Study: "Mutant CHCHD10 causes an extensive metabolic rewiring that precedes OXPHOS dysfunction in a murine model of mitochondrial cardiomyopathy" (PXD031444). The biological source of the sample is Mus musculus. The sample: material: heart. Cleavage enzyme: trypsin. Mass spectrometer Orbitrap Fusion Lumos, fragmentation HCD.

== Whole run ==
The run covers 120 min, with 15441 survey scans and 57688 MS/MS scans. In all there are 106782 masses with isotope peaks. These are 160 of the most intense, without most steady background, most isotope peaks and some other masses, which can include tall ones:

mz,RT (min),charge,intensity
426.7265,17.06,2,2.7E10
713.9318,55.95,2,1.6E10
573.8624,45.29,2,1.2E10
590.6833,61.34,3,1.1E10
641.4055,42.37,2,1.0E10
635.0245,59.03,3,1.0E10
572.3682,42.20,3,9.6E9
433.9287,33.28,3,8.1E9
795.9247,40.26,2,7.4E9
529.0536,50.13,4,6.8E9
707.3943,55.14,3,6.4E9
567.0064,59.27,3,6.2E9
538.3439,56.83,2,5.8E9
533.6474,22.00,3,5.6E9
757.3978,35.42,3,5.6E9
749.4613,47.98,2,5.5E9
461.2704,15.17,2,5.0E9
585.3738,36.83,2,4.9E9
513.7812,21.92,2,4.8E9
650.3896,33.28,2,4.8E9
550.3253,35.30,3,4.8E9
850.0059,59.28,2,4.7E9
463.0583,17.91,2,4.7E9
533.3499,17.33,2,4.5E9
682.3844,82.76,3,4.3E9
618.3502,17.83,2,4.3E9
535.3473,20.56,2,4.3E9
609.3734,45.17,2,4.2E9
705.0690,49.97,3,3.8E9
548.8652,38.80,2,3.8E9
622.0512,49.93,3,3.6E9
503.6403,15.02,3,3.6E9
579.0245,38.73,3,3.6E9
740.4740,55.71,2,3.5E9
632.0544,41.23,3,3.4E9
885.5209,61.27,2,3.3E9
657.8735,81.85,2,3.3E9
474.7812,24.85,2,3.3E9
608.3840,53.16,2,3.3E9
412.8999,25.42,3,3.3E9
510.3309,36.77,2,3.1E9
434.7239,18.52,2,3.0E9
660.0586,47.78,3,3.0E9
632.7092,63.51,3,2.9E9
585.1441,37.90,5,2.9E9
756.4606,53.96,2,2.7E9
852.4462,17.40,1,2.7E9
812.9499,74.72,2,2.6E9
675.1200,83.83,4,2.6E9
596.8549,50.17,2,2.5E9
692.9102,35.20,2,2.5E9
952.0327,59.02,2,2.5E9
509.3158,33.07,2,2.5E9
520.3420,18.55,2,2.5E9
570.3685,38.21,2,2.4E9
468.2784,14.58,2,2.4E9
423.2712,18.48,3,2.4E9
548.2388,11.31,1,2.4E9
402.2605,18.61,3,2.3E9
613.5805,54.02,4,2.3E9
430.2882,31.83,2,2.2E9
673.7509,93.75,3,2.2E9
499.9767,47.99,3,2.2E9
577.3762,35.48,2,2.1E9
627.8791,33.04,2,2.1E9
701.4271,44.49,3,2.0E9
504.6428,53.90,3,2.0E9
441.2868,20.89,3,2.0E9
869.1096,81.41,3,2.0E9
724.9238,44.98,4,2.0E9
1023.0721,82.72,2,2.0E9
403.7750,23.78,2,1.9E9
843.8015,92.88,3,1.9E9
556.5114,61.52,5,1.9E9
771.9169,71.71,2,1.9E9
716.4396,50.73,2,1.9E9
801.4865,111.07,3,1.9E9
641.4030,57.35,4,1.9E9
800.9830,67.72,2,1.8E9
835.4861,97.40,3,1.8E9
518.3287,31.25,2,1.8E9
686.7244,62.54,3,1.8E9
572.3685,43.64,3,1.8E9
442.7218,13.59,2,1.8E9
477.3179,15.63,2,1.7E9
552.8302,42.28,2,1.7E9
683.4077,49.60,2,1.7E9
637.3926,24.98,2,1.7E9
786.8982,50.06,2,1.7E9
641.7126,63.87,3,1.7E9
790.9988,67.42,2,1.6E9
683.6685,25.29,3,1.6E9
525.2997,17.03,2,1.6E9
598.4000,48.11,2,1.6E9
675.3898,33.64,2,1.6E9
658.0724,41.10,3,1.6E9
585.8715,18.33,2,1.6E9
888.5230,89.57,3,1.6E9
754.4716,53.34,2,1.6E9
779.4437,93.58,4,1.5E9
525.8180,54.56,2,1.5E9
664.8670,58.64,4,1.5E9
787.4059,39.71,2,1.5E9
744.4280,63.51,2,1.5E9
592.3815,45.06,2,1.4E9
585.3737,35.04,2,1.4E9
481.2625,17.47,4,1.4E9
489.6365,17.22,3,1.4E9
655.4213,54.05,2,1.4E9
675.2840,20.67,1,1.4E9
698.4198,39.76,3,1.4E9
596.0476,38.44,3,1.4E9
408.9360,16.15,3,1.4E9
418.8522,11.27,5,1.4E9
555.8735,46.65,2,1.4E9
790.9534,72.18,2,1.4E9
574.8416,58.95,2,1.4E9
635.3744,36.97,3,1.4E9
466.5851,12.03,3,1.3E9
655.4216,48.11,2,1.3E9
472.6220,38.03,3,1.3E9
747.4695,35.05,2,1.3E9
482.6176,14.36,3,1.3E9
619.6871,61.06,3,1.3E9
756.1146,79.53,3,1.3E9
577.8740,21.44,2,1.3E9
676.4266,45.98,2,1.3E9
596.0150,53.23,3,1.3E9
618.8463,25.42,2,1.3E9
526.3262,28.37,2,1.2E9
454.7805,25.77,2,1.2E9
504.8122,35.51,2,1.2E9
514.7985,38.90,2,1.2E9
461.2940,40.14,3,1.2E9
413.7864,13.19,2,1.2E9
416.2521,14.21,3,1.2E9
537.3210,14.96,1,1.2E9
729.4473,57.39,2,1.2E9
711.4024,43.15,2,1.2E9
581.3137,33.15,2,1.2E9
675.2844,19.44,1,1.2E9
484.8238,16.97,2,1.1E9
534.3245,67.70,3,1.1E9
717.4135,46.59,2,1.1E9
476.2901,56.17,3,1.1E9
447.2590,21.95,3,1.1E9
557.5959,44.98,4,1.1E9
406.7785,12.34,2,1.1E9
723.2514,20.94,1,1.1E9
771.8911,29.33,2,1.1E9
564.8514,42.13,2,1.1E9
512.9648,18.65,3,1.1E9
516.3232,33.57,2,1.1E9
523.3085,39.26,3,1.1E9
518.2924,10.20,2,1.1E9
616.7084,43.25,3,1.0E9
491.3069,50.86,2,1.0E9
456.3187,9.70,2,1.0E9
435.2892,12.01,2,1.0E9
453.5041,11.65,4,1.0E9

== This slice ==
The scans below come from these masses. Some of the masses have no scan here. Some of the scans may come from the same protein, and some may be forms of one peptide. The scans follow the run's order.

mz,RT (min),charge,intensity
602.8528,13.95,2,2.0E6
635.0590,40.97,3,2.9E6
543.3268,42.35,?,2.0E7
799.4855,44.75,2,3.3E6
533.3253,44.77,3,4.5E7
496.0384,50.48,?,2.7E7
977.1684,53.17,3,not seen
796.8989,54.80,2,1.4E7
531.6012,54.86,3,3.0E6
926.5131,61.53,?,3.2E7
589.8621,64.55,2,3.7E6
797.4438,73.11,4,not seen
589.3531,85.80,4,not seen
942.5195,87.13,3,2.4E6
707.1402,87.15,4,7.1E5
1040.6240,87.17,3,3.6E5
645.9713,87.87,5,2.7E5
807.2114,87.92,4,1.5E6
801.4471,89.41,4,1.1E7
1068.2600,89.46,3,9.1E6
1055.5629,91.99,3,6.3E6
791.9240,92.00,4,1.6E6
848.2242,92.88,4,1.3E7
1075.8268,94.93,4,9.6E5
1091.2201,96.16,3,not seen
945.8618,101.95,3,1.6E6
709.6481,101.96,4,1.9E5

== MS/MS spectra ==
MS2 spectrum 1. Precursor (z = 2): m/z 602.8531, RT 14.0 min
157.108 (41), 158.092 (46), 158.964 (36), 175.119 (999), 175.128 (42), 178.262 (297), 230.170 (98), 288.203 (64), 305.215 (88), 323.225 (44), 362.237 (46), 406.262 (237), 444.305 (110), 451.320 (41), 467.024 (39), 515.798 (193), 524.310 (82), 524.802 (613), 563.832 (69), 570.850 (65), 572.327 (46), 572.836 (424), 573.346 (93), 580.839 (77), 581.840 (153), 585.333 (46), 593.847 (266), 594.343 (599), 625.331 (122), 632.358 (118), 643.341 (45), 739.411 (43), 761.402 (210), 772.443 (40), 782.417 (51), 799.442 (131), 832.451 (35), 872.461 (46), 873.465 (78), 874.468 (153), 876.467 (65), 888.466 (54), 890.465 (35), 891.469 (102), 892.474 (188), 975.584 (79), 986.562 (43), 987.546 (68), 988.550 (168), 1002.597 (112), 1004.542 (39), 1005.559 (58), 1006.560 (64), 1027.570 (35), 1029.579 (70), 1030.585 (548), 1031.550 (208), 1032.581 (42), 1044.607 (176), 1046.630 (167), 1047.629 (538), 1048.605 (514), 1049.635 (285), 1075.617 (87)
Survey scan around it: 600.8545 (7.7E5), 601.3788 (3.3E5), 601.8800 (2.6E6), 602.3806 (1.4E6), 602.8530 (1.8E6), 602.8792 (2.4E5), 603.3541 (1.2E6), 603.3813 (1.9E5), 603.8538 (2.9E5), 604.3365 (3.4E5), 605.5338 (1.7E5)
Explained peaks:
175.119: y1
594.343: precursor-NH3++
1030.585: b6
593.847: precursor-H2O++
406.262: b1
761.402: b4
515.798: b6++
799.442: y6
625.331: internal PEELR
632.358: b3
1002.597: a6
444.305: y3
573.346: y4
305.215: cleaved tag
782.417: y6-NH3
158.092: y1-NH3
157.108: y1-H2O
Assignment: [+304.2071]-TPEELRR - 75% or [+304.2071]-TPEEIRR - 10%
Leucine and isoleucine cannot be told apart here.
Source protein: Alpha-actinin-3 (Actn3, O88990) (or a close relative)

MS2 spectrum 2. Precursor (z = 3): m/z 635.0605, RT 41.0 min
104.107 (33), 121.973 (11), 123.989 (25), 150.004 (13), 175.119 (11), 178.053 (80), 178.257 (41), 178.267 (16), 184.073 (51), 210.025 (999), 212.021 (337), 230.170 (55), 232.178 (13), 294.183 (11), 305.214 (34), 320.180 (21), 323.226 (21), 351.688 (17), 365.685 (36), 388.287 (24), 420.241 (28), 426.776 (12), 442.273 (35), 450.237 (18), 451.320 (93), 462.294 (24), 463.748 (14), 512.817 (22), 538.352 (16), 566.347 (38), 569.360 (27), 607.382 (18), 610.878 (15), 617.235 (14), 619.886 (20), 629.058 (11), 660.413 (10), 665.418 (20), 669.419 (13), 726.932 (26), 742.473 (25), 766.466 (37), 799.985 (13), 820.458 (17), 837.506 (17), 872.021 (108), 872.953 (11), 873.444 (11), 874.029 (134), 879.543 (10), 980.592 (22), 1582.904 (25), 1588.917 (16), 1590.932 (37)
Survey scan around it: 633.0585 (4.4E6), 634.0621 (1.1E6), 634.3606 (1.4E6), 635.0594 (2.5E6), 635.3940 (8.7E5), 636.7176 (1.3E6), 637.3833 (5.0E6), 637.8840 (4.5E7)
Explained peaks:
451.320: y1
566.347: y2
766.466: y4
305.214: cleaved tag
420.241: b1
569.360: b5++
726.932: b8++
742.473: y8++
462.294: b3++
512.817: b4++
980.592: y6
619.886: b6++
665.418: y3
610.878: b6-H2O++
669.419: b7++
426.776: b2++
629.058: precursor-H2O+++
660.413: b7-H2O++
879.543: y5
Assignment: [+304.2071]-DK[+304.2071]ATLTVDK[+304.2071] - 99%
Source protein: Igh protein (Igh, Q2KHS9)

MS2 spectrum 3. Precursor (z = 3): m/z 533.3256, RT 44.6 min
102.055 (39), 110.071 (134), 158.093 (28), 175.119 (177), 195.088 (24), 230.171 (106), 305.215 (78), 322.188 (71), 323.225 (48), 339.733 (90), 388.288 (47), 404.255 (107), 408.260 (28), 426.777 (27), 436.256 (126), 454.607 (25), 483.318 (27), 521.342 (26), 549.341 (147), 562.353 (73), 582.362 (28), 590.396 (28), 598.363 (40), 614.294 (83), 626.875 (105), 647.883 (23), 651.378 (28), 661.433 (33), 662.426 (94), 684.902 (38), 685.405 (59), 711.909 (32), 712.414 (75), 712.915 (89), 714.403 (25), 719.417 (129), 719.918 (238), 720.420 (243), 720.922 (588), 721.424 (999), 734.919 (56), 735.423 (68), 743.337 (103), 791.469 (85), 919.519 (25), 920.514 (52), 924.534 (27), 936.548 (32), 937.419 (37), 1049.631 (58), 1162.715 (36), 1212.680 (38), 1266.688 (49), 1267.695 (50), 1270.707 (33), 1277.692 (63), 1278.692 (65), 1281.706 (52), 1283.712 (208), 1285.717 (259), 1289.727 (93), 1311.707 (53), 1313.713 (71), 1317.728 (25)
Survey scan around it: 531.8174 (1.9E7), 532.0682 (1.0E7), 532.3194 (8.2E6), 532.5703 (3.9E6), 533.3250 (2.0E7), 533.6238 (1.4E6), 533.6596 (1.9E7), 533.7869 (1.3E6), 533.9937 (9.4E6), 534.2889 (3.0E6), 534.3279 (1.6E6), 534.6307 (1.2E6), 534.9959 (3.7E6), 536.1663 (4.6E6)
Explained peaks:
175.119: y1
549.341: b2
436.256: b1
404.255: y4++
662.426: b3
339.733: y3++
791.469: b4
305.215: cleaved tag
1049.631: y6
920.514: b5
102.055: Imm-E
1162.715: y7
661.433: y3-NH3
936.548: y5
408.260: a1
158.093: y1-NH3
590.396: y2-NH3
521.342: a2
919.519: y5-NH3
Assignment: [+304.2071]-MIIEEAK[+304.2071]R - 99%
Source protein: T-complex protein 1 subunit epsilon (Cct5, P80316)

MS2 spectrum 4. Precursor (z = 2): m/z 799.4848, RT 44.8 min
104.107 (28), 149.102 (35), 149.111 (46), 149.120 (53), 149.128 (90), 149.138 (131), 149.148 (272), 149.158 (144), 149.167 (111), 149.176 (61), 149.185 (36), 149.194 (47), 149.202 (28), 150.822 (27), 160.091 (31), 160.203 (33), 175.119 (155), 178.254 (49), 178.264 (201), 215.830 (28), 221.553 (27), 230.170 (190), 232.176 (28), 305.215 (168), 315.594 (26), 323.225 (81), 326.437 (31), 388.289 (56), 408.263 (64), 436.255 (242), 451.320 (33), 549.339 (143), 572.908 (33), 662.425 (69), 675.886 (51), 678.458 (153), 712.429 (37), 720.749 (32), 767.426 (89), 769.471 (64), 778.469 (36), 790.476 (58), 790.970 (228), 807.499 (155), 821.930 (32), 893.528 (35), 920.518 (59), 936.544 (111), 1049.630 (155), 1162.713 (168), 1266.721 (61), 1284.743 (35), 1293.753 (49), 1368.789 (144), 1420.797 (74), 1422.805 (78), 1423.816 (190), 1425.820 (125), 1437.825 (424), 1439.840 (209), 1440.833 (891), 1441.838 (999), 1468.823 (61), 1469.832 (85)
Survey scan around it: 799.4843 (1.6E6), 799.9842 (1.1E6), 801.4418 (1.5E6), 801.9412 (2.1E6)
The same neutral mass as scan 3, in a different charge state and at about the same time. Recurring here: scan 3's b1, b2, b3, b5, y1, y5, y6 and y7.
Explained peaks:
436.255: b1
790.970: precursor-NH3++
305.215: cleaved tag
1162.713: y7
175.119: y1
807.499: y4
1049.630: y6
678.458: y3
549.339: b2
936.544: y5
662.425: b3
408.263: a1
920.518: b5
790.476: precursor-H2O++
712.429: b7++
Assignment: [+304.2071]-MIIEEAK[+304.2071]R - 99%
Source protein: T-complex protein 1 subunit epsilon (Cct5, P80316)

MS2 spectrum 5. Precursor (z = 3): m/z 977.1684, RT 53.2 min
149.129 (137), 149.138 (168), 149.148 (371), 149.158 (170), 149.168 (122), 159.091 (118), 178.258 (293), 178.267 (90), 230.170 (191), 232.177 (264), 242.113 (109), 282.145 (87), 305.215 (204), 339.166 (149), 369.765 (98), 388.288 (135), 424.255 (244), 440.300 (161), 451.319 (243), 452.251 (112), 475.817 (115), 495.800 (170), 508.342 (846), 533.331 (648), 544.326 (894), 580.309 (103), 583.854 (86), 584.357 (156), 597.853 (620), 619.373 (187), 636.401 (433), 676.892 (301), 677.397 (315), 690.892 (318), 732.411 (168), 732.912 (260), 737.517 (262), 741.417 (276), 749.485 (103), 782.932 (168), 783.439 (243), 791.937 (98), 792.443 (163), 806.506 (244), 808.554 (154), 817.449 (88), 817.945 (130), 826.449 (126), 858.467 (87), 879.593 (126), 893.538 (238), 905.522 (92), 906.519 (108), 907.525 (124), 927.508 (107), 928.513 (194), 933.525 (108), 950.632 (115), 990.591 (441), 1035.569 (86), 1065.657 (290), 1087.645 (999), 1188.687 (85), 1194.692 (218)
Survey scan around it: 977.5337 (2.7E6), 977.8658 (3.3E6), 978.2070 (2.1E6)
Explained peaks:
677.397: b7++ isotope
676.892: b7++
741.417: b8++
737.517: b1
732.912: b8-H2O++ isotope
305.215: cleaved tag
732.411: b8-H2O++
808.554: b2
Assignment: [+304.2071]-K[+304.2071]ANAMLDEDEDERVDETALR selected as M+1 - 40%
Source protein: Ubiquitin-associated domain-containing protein 1 (Ubac1, Q8VDI7), if the peptide is right

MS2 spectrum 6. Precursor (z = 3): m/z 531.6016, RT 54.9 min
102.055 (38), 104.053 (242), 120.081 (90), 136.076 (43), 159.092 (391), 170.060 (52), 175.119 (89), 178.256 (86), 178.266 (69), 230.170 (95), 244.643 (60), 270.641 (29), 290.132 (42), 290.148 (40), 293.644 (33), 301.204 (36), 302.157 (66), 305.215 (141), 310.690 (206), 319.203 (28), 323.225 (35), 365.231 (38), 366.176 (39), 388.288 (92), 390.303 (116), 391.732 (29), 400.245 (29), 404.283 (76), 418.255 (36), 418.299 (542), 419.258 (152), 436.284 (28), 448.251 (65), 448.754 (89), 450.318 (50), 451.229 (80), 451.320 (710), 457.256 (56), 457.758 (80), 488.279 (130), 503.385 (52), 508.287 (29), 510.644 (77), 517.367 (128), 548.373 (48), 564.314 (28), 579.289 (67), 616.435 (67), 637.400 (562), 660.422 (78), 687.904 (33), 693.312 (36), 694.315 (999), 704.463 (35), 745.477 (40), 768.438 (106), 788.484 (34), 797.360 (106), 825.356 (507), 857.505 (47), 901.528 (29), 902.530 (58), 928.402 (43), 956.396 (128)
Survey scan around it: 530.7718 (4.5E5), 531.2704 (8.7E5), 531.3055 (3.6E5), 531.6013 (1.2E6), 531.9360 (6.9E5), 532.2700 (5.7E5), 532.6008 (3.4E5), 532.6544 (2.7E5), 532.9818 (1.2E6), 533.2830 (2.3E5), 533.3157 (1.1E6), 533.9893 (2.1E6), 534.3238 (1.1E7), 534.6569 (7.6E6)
Explained peaks:
694.315: b3
451.320: y1
637.400: y2
825.356: b4
159.092: Imm-W
104.053: Imm-M
310.690: y2-NH3++
419.258: b1
305.215: cleaved tag
956.396: b5
768.438: y3
797.360: a4
579.289: b2
928.402: a5
319.203: y2++
Assignment: [+304.2071]-NC[+57.0215]DMMWK[+304.2071] - 99%
Source protein: Dihydropteridine reductase (Qdpr, Q8BVI4)

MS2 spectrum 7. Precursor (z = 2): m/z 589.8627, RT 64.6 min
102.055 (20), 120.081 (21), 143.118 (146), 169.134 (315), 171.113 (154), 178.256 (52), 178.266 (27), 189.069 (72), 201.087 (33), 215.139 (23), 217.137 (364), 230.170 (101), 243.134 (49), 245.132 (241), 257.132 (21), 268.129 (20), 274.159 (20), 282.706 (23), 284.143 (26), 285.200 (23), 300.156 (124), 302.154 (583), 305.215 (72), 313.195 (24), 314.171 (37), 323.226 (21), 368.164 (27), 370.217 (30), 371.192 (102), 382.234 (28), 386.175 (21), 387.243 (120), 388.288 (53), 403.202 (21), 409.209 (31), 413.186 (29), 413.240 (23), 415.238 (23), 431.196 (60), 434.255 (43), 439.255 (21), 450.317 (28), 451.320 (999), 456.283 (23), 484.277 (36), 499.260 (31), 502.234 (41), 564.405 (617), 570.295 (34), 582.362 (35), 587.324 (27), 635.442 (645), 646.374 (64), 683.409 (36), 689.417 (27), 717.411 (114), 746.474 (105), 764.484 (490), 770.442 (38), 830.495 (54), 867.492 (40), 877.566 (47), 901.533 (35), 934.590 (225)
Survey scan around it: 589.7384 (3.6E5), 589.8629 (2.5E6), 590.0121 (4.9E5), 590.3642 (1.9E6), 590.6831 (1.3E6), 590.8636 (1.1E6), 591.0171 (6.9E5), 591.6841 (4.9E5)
Explained peaks:
451.320: y1
635.442: y3
564.405: y2
302.154: b3
764.484: y4
217.137: a2
245.132: b2
934.590: y6
171.113: internal GL
143.118: internal GL-CO
300.156: internal GLE
387.243: a4
746.474: y4-H2O
371.192: internal GLEA
189.069: internal MG
305.215: cleaved tag
431.196: internal MGLE
243.134: internal LE
877.566: y5
314.171: internal LEA
201.087: internal EA
284.143: b3-H2O
415.238: b4
215.139: internal LE-CO
102.055: Imm-E
274.159: a3
Assignment: LMGLEALK[+304.2071] - 99%
Source protein: T-complex protein 1 subunit epsilon (Cct5, P80316)

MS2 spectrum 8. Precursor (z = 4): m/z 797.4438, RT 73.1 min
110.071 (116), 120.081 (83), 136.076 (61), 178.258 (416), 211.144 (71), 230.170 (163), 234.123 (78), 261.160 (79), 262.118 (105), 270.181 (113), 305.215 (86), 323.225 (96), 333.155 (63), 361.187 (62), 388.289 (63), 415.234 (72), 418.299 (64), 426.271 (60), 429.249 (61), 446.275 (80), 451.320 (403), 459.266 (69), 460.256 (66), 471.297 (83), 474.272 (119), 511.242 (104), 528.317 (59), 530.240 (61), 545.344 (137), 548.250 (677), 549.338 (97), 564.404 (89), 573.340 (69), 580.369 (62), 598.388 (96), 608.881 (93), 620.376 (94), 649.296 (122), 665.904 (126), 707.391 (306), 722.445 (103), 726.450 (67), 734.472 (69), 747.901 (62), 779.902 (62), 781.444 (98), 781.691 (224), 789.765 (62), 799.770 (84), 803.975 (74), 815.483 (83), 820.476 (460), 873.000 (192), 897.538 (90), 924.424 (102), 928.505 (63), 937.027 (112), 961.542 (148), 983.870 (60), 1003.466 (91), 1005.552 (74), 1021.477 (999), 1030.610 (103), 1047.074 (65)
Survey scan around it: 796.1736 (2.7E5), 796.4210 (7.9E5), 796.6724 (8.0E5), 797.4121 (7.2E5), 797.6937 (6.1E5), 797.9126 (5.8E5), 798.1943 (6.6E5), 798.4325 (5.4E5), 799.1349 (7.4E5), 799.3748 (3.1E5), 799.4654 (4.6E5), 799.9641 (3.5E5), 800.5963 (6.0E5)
Explained peaks:
820.476: b5
451.320: y1
707.391: b4
781.691: precursor-CH4SO++++ isotope
873.000: y9++
665.904: y6++
110.071: Imm-H
937.027: y10++
722.445: y7++
1030.610: b7
781.444: precursor-CH4SO++++
598.388: y2
608.881: y5++
305.215: cleaved tag
120.081: Imm-F
815.483: y8++
1005.552: y11++
580.369: y4++
789.765: y14+++
Assignment: [+304.2071]-SVSELPIM[+15.9949]HQDWLNGK[+304.2071]EFK[+304.2071] - 99%
Source protein: Ig gamma-1 chain C region, membrane-bound form (Ighg1, P01869)

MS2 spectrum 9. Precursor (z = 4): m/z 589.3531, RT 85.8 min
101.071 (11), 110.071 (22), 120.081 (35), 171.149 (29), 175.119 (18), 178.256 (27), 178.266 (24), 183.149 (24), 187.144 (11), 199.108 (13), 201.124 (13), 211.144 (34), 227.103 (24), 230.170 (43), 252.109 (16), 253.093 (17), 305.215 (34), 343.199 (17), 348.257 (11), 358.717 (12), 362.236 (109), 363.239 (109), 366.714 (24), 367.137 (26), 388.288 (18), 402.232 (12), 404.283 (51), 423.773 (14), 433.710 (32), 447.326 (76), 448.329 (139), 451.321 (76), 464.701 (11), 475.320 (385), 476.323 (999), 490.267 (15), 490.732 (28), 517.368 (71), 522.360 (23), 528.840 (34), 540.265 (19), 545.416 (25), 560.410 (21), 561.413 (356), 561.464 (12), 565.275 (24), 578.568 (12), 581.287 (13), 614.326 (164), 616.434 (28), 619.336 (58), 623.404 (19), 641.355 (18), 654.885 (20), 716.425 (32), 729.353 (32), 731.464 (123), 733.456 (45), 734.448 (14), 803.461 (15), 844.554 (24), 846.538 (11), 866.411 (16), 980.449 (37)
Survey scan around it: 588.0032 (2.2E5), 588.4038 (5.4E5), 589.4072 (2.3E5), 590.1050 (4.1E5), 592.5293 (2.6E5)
Explained peaks:
731.464: b4
451.321: y1
517.368: b2
404.283: b1
733.456: y4
305.215: cleaved tag
528.840: y7++
716.425: y4-NH3
616.434: b3
844.554: b5
522.360: y2
423.773: y5++
358.717: y4-NH3++
101.071: Imm-Q
846.538: y5
Assignment: [+304.2071]-VLVDINNPEPLIQT[-18.0106]AK[+304.2071] - 25%
Source protein: T-complex protein 1 subunit epsilon (Cct5, P80316), if the peptide is right

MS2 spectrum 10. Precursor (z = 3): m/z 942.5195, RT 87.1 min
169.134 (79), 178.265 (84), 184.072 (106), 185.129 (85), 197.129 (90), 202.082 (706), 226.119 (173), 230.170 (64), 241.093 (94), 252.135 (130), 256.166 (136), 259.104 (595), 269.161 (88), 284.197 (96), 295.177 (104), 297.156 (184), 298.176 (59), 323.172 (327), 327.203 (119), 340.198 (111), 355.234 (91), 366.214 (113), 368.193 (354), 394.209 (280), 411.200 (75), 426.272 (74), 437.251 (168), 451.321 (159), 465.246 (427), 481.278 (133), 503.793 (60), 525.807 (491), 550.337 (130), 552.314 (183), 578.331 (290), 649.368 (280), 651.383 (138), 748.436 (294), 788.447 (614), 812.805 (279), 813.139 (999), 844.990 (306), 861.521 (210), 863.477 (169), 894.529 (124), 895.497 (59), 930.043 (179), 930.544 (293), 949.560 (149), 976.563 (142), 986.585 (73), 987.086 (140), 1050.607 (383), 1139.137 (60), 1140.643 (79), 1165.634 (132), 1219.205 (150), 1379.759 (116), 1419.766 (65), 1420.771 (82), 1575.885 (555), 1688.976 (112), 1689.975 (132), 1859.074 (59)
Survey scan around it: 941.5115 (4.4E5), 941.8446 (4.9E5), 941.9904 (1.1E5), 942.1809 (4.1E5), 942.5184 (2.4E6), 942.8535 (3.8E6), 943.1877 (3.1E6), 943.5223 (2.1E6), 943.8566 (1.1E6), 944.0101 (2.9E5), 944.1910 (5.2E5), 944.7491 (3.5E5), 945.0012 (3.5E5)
Explained peaks:
202.082: b2
788.447: y11++
259.104: b3
1575.885: y11
525.807: y6++
465.246: internal PPGAAA
1050.607: y6
368.193: internal PGAAA
323.172: internal PPGA
844.990: y12++
930.544: y14++ isotope
394.209: internal PPGAA
297.156: internal PGAA
930.043: y14++
226.119: internal PGA
451.321: y1
949.560: y5
987.086: y15++ isotope
256.166: internal AAI
481.278: internal PGAAAI
1689.975: y12 isotope
1165.634: y7
252.135: internal PPG
894.529: y13++
327.203: internal AAAI
1379.759: y9
1688.976: y12
184.072: b2-H2O
284.197: internal IAV
241.093: b3-H2O
355.234: internal AIAV
986.585: y15++
298.176: internal PVT
1859.074: y14
Assignment: NSGMPPGAAAIAVLPVTLDTPMNRK[+304.2071] - 99%
Source protein: Dihydropteridine reductase (Qdpr, Q8BVI4)

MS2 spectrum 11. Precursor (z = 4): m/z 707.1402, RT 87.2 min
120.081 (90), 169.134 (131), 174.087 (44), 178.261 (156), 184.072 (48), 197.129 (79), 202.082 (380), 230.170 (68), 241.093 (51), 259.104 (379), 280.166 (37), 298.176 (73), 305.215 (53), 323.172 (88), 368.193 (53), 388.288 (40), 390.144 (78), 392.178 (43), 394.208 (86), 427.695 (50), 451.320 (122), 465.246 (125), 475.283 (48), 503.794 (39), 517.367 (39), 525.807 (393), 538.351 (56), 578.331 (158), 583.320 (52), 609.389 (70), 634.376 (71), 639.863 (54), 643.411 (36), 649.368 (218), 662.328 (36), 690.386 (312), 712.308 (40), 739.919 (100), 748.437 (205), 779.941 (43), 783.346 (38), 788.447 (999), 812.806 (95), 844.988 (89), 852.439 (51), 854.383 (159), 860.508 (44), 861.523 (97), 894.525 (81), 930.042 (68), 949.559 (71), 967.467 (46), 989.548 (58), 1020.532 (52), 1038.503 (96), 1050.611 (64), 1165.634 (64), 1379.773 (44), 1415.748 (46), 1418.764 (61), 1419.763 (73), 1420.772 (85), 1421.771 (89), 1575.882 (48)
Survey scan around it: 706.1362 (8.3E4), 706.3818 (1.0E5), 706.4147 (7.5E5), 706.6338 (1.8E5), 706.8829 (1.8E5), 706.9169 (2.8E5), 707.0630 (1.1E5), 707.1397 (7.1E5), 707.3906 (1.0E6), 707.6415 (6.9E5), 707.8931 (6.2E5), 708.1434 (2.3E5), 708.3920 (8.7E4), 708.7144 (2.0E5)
Same neutral mass as scan 10, in a different charge state and at about the same time. The peaks in common include that scan's y6++, y7, y9, y11, y11++, y12++, y13++ and y14++.
Explained peaks:
788.447: y11++
525.807: y6++
202.082: b2
259.104: b3
690.386: y9++
854.383: b10
169.134: internal PV-CO
465.246: internal PPGAAA
451.320: y1
739.919: y10++
1038.503: b12
812.806: y21+++
844.988: y12++
323.172: internal PPGA
394.208: internal PPGAA
894.525: y13++
197.129: internal PV
390.144: b4
298.176: internal PVT
949.559: y5
930.042: y14++
1165.634: y7
1050.611: y6
639.863: y8++
305.215: cleaved tag
368.193: internal PGAAA
583.320: y7++
241.093: b3-H2O
184.072: b2-H2O
475.283: y5++
1575.882: y11
967.467: b11
1379.773: y9
174.087: a2
779.941: y11-NH3++
712.308: b8
783.346: b9
280.166: internal PVT-H2O
Assignment: NSGMPPGAAAIAVLPVTLDTPMNRK[+304.2071] - 99%
Source protein: Dihydropteridine reductase (Qdpr, Q8BVI4)

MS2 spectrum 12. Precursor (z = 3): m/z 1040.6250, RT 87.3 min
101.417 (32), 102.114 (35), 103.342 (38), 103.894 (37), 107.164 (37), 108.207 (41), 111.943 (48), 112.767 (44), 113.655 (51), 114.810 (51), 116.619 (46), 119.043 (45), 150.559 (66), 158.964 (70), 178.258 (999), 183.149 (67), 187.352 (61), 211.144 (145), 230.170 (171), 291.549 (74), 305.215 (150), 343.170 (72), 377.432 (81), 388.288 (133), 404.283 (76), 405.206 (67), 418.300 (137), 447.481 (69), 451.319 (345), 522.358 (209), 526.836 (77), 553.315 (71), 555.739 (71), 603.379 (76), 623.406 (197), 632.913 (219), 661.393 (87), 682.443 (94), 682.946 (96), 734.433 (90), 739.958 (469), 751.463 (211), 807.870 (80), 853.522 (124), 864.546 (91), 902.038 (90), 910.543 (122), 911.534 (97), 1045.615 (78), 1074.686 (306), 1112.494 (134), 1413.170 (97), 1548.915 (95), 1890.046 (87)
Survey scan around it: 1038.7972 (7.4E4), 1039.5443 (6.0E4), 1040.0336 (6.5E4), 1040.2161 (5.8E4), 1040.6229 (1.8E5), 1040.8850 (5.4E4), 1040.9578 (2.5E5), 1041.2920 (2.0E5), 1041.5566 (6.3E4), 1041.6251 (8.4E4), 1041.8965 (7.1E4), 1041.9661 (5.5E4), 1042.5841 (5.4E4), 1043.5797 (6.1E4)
Explained peaks:
739.958: b8++
451.319: y1
1074.686: y7
632.913: b6++
751.463: y4
522.358: y2
623.406: y3
305.215: cleaved tag
211.144: internal PL
418.300: b1
853.522: b10++
910.543: b11++
682.946: b7++ isotope
682.443: b7++
864.546: y5
734.433: y4-NH3
902.038: b11-NH3++
526.836: b4++
183.149: internal PL-CO
Assignment: [+304.2071]-ISDK[+304.2071]VLVDINNPEPLIQTAK[+304.2071] - 99%
Source protein: T-complex protein 1 subunit epsilon (Cct5, P80316)

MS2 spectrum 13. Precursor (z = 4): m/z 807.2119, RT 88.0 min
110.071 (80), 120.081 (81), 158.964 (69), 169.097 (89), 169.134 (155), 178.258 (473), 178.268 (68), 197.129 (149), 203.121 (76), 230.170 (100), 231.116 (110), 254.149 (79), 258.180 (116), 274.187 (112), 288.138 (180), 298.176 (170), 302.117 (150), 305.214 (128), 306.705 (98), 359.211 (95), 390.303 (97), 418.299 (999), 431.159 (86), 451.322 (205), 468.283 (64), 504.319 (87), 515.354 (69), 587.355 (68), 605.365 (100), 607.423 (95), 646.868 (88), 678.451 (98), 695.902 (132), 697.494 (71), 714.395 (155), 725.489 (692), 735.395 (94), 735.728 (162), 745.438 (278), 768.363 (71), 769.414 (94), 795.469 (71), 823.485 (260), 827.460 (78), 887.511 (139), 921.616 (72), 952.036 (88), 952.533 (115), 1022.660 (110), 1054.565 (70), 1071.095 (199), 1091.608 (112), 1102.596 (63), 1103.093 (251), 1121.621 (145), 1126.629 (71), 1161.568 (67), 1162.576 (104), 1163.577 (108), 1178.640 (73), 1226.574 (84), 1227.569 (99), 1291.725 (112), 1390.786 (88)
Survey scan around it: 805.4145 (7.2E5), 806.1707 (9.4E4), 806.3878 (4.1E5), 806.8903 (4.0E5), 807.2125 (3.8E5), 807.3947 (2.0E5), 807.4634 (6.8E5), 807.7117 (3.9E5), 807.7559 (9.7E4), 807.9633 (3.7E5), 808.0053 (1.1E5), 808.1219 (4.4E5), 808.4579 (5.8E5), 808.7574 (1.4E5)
Explained peaks:
418.299: b1
725.489: b4
745.438: y12++
823.485: y14++
451.322: y1
298.176: internal PVT
735.728: y20+++ isotope
169.134: internal PV-CO
302.117: internal PGM[+15.9949]
197.129: internal PV
1121.621: y8
887.511: y16++
695.902: y11++
305.214: cleaved tag
952.533: y17++ isotope
1291.725: y10
1022.660: b7
605.365: internal PPLPVT
390.303: a1
607.423: y2
735.395: y20+++
1390.786: y11
952.036: y17++
504.319: internal PPLPV
431.159: internal PGM[+15.9949]E
921.616: b6
697.494: a4
515.354: b2
468.283: y6++
1102.596: y20++
Assignment: [+304.2071]-LPPLPVTPGM[+15.9949]EGAGVVVAVGEGVGDRK[+304.2071] - 98%
Source protein: Synaptic vesicle membrane protein VAT-1 homolog (Vat1, Q62465)

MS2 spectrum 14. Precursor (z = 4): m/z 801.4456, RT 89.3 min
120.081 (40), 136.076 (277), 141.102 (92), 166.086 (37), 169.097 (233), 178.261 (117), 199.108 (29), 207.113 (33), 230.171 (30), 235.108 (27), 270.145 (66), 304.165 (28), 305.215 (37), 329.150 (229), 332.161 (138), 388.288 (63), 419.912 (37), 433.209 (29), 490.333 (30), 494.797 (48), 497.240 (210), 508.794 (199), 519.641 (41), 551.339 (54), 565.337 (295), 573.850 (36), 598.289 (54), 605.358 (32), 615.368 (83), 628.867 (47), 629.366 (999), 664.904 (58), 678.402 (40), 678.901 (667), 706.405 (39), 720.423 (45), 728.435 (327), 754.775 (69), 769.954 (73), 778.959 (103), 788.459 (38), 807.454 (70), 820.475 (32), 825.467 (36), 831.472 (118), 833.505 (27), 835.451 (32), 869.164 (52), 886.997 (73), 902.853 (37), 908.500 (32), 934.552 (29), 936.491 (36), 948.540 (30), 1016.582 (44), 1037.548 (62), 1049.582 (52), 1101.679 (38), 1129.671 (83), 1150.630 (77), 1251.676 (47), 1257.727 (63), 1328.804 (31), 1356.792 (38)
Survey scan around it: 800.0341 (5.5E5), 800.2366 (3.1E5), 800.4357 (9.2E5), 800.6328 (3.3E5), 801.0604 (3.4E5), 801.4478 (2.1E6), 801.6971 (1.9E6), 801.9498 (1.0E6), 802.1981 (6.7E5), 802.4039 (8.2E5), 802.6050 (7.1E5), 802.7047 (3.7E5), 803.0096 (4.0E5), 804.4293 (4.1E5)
Explained peaks:
629.366: b9++
678.901: b10++
728.435: b11++
565.337: b8++
136.076: Imm-Y
169.097: internal PA
329.150: y2
497.240: y4
508.794: b7++
332.161: internal PAY
831.472: b18+++
778.959: b12++
141.102: internal PA-CO
1129.671: b8
886.997: b14++
769.954: b12-H2O++
754.775: b16+++
270.145: internal TPA
1257.727: b9
1037.548: y16++
598.289: y5
869.164: b19+++
720.423: internal GK[+304.2071]TE
1016.582: b7
120.081: Imm-F
706.405: internal TDGK[+304.2071]
788.459: b17+++
1356.792: b10
1101.679: a8
305.215: cleaved tag
902.853: b20+++
166.086: y1
207.113: internal AY-CO
605.358: internal DGK[+304.2071]
820.475: b13-H2O++
1328.804: a10
490.333: internal GK[+304.2071]
433.209: internal TPAY
199.108: internal TP
235.108: internal AY
Assignment: [+304.2071]-RPNSGSLIQVVTTDGK[+304.2071]TELTPAYF - 99%
Source protein: Dihydropteridine reductase (Qdpr, Q8BVI4)

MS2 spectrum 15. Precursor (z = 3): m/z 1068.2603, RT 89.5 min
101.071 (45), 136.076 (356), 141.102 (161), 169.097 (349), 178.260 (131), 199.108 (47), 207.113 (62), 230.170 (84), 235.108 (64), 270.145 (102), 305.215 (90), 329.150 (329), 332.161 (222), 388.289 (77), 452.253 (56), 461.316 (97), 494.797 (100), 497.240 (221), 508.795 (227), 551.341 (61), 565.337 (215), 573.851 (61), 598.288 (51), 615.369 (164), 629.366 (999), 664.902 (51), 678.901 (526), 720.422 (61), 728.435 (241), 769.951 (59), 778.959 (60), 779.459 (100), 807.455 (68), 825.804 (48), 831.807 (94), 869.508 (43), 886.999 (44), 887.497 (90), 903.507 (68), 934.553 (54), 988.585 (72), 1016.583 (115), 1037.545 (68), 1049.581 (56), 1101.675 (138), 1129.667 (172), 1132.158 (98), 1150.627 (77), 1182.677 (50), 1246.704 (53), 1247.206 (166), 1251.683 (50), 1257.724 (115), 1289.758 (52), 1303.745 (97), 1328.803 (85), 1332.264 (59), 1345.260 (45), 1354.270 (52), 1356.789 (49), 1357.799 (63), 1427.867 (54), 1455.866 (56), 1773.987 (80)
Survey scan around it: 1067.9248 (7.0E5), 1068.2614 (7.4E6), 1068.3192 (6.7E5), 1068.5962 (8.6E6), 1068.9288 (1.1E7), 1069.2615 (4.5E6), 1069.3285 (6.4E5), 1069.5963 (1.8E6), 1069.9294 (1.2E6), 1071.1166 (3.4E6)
Same neutral mass as scan 14, in a different charge state and at about the same time. Recurring here: that scan's b10, b10++, b11++, b12++, b14++, y2, y4 and y5.
Explained peaks:
629.366: b9++
678.901: b10++
136.076: Imm-Y
169.097: internal PA
329.150: y2
728.435: b11++
508.795: b7++
332.161: internal PAY
497.240: y4
565.337: b8++
1129.667: b8
141.102: internal PA-CO
1101.675: a8
1257.724: b9
1016.583: b7
270.145: internal TPA
779.459: b12++ isotope
461.316: b1
305.215: cleaved tag
887.497: b14++ isotope
1328.803: a10
988.585: a7
235.108: internal AY
1357.799: b10 isotope
207.113: internal AY-CO
720.422: internal GK[+304.2071]TE
778.959: b12++
769.951: b12-H2O++
452.253: b6++
1455.866: b11
1427.867: a11
1246.704: b18++
598.288: y5
1356.789: b10
199.108: internal TP
1345.260: b20-NH3++
101.071: Imm-Q
886.999: b14++
Assignment: [+304.2071]-RPNSGSLIQVVTTDGK[+304.2071]TELTPAYF - 99%
Source protein: Dihydropteridine reductase (Qdpr, Q8BVI4)

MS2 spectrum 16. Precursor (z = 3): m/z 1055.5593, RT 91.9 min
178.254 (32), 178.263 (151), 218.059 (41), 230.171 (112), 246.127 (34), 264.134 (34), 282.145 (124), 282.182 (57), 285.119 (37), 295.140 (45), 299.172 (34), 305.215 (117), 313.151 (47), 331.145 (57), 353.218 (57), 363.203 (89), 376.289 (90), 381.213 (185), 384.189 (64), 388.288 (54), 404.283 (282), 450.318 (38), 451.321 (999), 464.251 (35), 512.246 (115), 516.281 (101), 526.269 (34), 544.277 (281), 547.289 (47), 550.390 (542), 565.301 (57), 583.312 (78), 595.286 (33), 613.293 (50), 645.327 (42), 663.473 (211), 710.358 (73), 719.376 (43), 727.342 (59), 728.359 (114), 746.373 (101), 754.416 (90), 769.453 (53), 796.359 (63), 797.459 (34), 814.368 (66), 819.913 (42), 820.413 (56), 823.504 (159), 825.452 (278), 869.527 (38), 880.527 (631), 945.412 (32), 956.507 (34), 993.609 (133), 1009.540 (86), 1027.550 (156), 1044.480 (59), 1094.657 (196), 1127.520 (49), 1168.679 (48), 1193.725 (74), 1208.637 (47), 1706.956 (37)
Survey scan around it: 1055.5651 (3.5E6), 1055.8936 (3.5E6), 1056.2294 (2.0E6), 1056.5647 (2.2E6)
Explained peaks:
451.321: y1
880.527: y5
550.390: y2
544.277: internal PPSVY
663.473: y3
1094.657: y7
381.213: internal PPSV
823.504: y4
1027.550: b10
993.609: y6
282.145: b3-H2O
305.215: cleaved tag
512.246: internal PGSAAQ
728.359: b7-H2O
746.373: b7
754.416: y11-H2O++
1009.540: b10-H2O
583.312: b6
1193.725: y8
384.189: internal PGSAA
282.182: internal PLA
565.301: b6-H2O
331.145: internal LGC[+57.0215]
313.151: internal APGS
218.059: internal GC[+57.0215]
956.507: b9
Assignment: TTPPSVYPLAPGSAAQTNSMVTLGC[+57.0215]LVK[+304.2071] - 90%
Source protein: Ig gamma-1 chain C region, membrane-bound form (Ighg1, P01869)

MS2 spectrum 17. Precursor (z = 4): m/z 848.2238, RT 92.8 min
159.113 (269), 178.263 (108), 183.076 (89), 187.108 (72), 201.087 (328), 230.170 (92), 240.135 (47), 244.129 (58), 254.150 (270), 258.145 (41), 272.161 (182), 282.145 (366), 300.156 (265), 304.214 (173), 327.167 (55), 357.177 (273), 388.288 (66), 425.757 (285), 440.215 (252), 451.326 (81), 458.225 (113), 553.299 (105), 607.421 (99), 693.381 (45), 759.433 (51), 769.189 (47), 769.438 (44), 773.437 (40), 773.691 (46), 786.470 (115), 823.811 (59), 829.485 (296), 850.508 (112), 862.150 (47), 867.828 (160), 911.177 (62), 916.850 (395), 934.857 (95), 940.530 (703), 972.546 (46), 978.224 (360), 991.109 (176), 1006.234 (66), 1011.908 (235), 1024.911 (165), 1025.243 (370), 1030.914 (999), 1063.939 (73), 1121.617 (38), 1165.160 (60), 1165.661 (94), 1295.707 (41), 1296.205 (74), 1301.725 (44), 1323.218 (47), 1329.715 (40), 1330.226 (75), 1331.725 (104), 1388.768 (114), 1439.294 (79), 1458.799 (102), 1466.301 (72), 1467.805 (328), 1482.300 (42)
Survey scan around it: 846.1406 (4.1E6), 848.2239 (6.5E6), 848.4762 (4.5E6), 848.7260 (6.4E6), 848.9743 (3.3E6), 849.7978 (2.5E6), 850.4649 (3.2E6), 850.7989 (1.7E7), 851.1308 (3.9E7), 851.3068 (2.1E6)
Explained peaks:
1030.914: y21+++
940.530: y18+++
916.850: y17+++
282.145: b3-H2O
978.224: y19+++
201.087: b2
829.485: y15+++
425.757: y4++
357.177: b4
159.113: internal SV-CO
300.156: b3
440.215: b5-H2O
1011.908: y20+++
272.161: a3
991.109: y11++
304.214: y2++
867.828: y16+++
786.470: y14+++
458.225: b5
850.508: y4
553.299: b6-H2O
607.421: y2
183.076: b2-H2O
1063.939: y22+++
187.108: internal SV
244.129: internal SVG
240.135: internal VGT-H2O
773.691: y21++++ isotope
258.145: internal VGT
773.437: y21++++
Assignment: [+42.0106]-ASVGTLAFDEYGRPFLIIK[+304.2071]DQDRK[+304.2071] - 99%
Source protein: T-complex protein 1 subunit epsilon (Cct5, P80316)

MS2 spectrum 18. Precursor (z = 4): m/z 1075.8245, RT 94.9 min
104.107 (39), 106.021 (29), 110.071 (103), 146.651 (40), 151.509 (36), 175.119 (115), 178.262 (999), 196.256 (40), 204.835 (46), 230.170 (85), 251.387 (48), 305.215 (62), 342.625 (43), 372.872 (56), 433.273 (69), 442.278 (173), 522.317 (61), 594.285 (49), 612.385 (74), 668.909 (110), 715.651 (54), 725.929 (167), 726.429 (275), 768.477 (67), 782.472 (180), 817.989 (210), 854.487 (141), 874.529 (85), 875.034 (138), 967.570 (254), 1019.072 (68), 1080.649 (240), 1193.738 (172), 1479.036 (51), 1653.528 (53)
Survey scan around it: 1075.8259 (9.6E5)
Explained peaks:
726.429: y7
967.570: y9
1080.649: y10
817.989: b10++
782.472: b9++
442.278: y4
1193.738: y11
725.929: b8++
854.487: y8
875.034: b11++ isotope
175.119: y1
668.909: b7++
110.071: Imm-H
874.529: b11++
612.385: y6
433.273: b1
305.215: cleaved tag
Assignment: [+304.2071]-QIK[+304.2071]ETGANLAIC[+57.0215]QWGFDDEANHLLLQNGLPAVR - 90%
Source protein: T-complex protein 1 subunit epsilon (Cct5, P80316)

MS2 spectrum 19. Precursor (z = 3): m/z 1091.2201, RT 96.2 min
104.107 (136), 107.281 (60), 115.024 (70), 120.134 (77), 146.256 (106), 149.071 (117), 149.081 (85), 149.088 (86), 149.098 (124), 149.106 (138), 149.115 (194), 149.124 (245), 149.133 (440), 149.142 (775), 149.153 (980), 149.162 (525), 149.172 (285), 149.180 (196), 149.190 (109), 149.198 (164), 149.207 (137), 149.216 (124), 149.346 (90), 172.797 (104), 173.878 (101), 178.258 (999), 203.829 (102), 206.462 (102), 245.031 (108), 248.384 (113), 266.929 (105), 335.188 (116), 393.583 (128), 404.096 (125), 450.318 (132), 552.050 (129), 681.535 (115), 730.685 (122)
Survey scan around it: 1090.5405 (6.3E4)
Explained peaks: none
Assignment: no peptide assigned

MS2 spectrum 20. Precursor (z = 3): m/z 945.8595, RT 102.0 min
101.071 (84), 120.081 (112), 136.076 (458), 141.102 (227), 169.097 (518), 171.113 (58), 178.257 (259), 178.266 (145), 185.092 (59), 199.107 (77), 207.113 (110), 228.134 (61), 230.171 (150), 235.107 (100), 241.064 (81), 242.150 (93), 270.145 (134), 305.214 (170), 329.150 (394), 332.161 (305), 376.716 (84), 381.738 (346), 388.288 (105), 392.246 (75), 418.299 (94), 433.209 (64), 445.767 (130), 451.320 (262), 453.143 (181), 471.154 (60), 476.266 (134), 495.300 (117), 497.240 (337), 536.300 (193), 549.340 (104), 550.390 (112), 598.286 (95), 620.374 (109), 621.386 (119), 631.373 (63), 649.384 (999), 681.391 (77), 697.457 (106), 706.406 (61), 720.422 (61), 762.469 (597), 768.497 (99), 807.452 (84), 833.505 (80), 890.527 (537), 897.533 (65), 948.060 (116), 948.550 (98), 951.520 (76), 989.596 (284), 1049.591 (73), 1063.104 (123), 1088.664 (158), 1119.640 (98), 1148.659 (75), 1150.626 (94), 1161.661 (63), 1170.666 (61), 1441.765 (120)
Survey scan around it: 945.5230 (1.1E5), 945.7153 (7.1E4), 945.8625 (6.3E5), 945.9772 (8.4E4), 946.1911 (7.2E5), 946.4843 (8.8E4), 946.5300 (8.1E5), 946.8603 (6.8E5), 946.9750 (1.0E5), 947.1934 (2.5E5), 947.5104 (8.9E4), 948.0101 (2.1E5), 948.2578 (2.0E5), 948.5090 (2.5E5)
Against scan 14, this peptide measures about 367.20 Da lighter. Shared peaks include scan 14's y2, y4 and y5. Moved by the same mass: that scan's b7 to 649.384 (b4 here), b8 to 762.469 (b5 here), b9 to 890.527 (b6 here), b10 to 989.596 (b7 here).
Explained peaks:
649.384: b4
762.469: b5
890.527: b6
169.097: internal PA
136.076: Imm-Y
329.150: y2
497.240: y4
332.161: internal PAY
989.596: b7
141.102: internal PA-CO
536.300: b3
305.214: cleaved tag
1088.664: b8
270.145: internal TPA
1063.104: b15++
621.386: a4
948.060: b13++
120.081: Imm-F
207.113: internal AY-CO
235.107: internal AY
1119.640: b16++
598.286: y5
242.150: internal IQ
101.071: Imm-Q
199.107: internal TP
392.246: b1
433.209: internal TPAY
1161.661: b17-NH3++
631.373: b4-H2O
720.422: internal GK[+304.2071]TE
228.134: internal QV
706.406: internal TDGK[+304.2071]
171.113: internal TP-CO
Assignment: [+304.2071]-SGSLIQVVTTDGK[+304.2071]TELTPAYF - 99%
Source protein: Dihydropteridine reductase (Qdpr, Q8BVI4)

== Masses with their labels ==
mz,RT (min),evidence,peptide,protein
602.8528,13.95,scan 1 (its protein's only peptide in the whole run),[+304.2071]-TPEELRR (I or L uncertain),Actn3 (or a close relative) (rests on one peptide)
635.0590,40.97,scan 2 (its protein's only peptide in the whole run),[+304.2071]-DK[+304.2071]ATLTVDK[+304.2071],Igh (rests on one peptide)
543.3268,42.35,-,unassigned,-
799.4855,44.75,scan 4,[+304.2071]-MIIEEAK[+304.2071]R,Cct5
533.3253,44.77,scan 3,[+304.2071]-MIIEEAK[+304.2071]R,Cct5
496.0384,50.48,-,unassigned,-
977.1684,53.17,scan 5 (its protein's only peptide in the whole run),[+304.2071]-K[+304.2071]ANAMLDEDEDERVDETALR selected as M+1 (only a guess),"Ubac1, if the peptide is right (rests on one peptide)"
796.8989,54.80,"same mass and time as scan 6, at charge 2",[+304.2071]-NC[+57.0215]DMMWK[+304.2071],Qdpr
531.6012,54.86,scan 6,[+304.2071]-NC[+57.0215]DMMWK[+304.2071],Qdpr
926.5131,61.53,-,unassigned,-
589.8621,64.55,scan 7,LMGLEALK[+304.2071],Cct5
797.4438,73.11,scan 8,[+304.2071]-SVSELPIM[+15.9949]HQDWLNGK[+304.2071]EFK[+304.2071],Ighg1
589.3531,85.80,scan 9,[+304.2071]-VLVDINNPEPLIQT[-18.0106]AK[+304.2071] (only a guess),"Cct5, if the peptide is right"
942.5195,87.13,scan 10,NSGMPPGAAAIAVLPVTLDTPMNRK[+304.2071],Qdpr
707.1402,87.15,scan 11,NSGMPPGAAAIAVLPVTLDTPMNRK[+304.2071],Qdpr
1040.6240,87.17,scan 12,[+304.2071]-ISDK[+304.2071]VLVDINNPEPLIQTAK[+304.2071],Cct5
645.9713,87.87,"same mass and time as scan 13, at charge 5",[+304.2071]-LPPLPVTPGM[+15.9949]EGAGVVVAVGEGVGDRK[+304.2071],Vat1
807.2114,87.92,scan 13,[+304.2071]-LPPLPVTPGM[+15.9949]EGAGVVVAVGEGVGDRK[+304.2071],Vat1
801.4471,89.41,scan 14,[+304.2071]-RPNSGSLIQVVTTDGK[+304.2071]TELTPAYF,Qdpr
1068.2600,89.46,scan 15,[+304.2071]-RPNSGSLIQVVTTDGK[+304.2071]TELTPAYF,Qdpr
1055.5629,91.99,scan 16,TTPPSVYPLAPGSAAQTNSMVTLGC[+57.0215]LVK[+304.2071],Ighg1
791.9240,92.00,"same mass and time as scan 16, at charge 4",TTPPSVYPLAPGSAAQTNSMVTLGC[+57.0215]LVK[+304.2071],Ighg1
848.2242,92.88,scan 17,[+42.0106]-ASVGTLAFDEYGRPFLIIK[+304.2071]DQDRK[+304.2071],Cct5
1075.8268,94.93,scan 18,[+304.2071]-QIK[+304.2071]ETGANLAIC[+57.0215]QWGFDDEANHLLLQNGLPAVR,Cct5
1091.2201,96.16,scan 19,unassigned,-
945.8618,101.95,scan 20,[+304.2071]-SGSLIQVVTTDGK[+304.2071]TELTPAYF,Qdpr
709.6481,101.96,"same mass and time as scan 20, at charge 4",[+304.2071]-SGSLIQVVTTDGK[+304.2071]TELTPAYF,Qdpr

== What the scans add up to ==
- Scans 3, 4, 7, 12, 17 and 18: 5 peptides of T-complex protein 1 subunit epsilon (Cct5, P80316). These scans cover residues 2-25, 28-35, 151-170, 291-323 and 393-400 of its 541 residues. Scan 9 may belong here too.
- Scans 6, 10, 11, 14, 15 and 20: 4 peptides of Dihydropteridine reductase (Qdpr, Q8BVI4). These scans cover residues 100-106, 165-189 and 218-241 of its 241 residues.
- Scans 8 and 16: 2 peptides of Ig gamma-1 chain C region, membrane-bound form (Ighg1, P01869). These scans cover residues 3-30 and 179-197 of its 393 residues.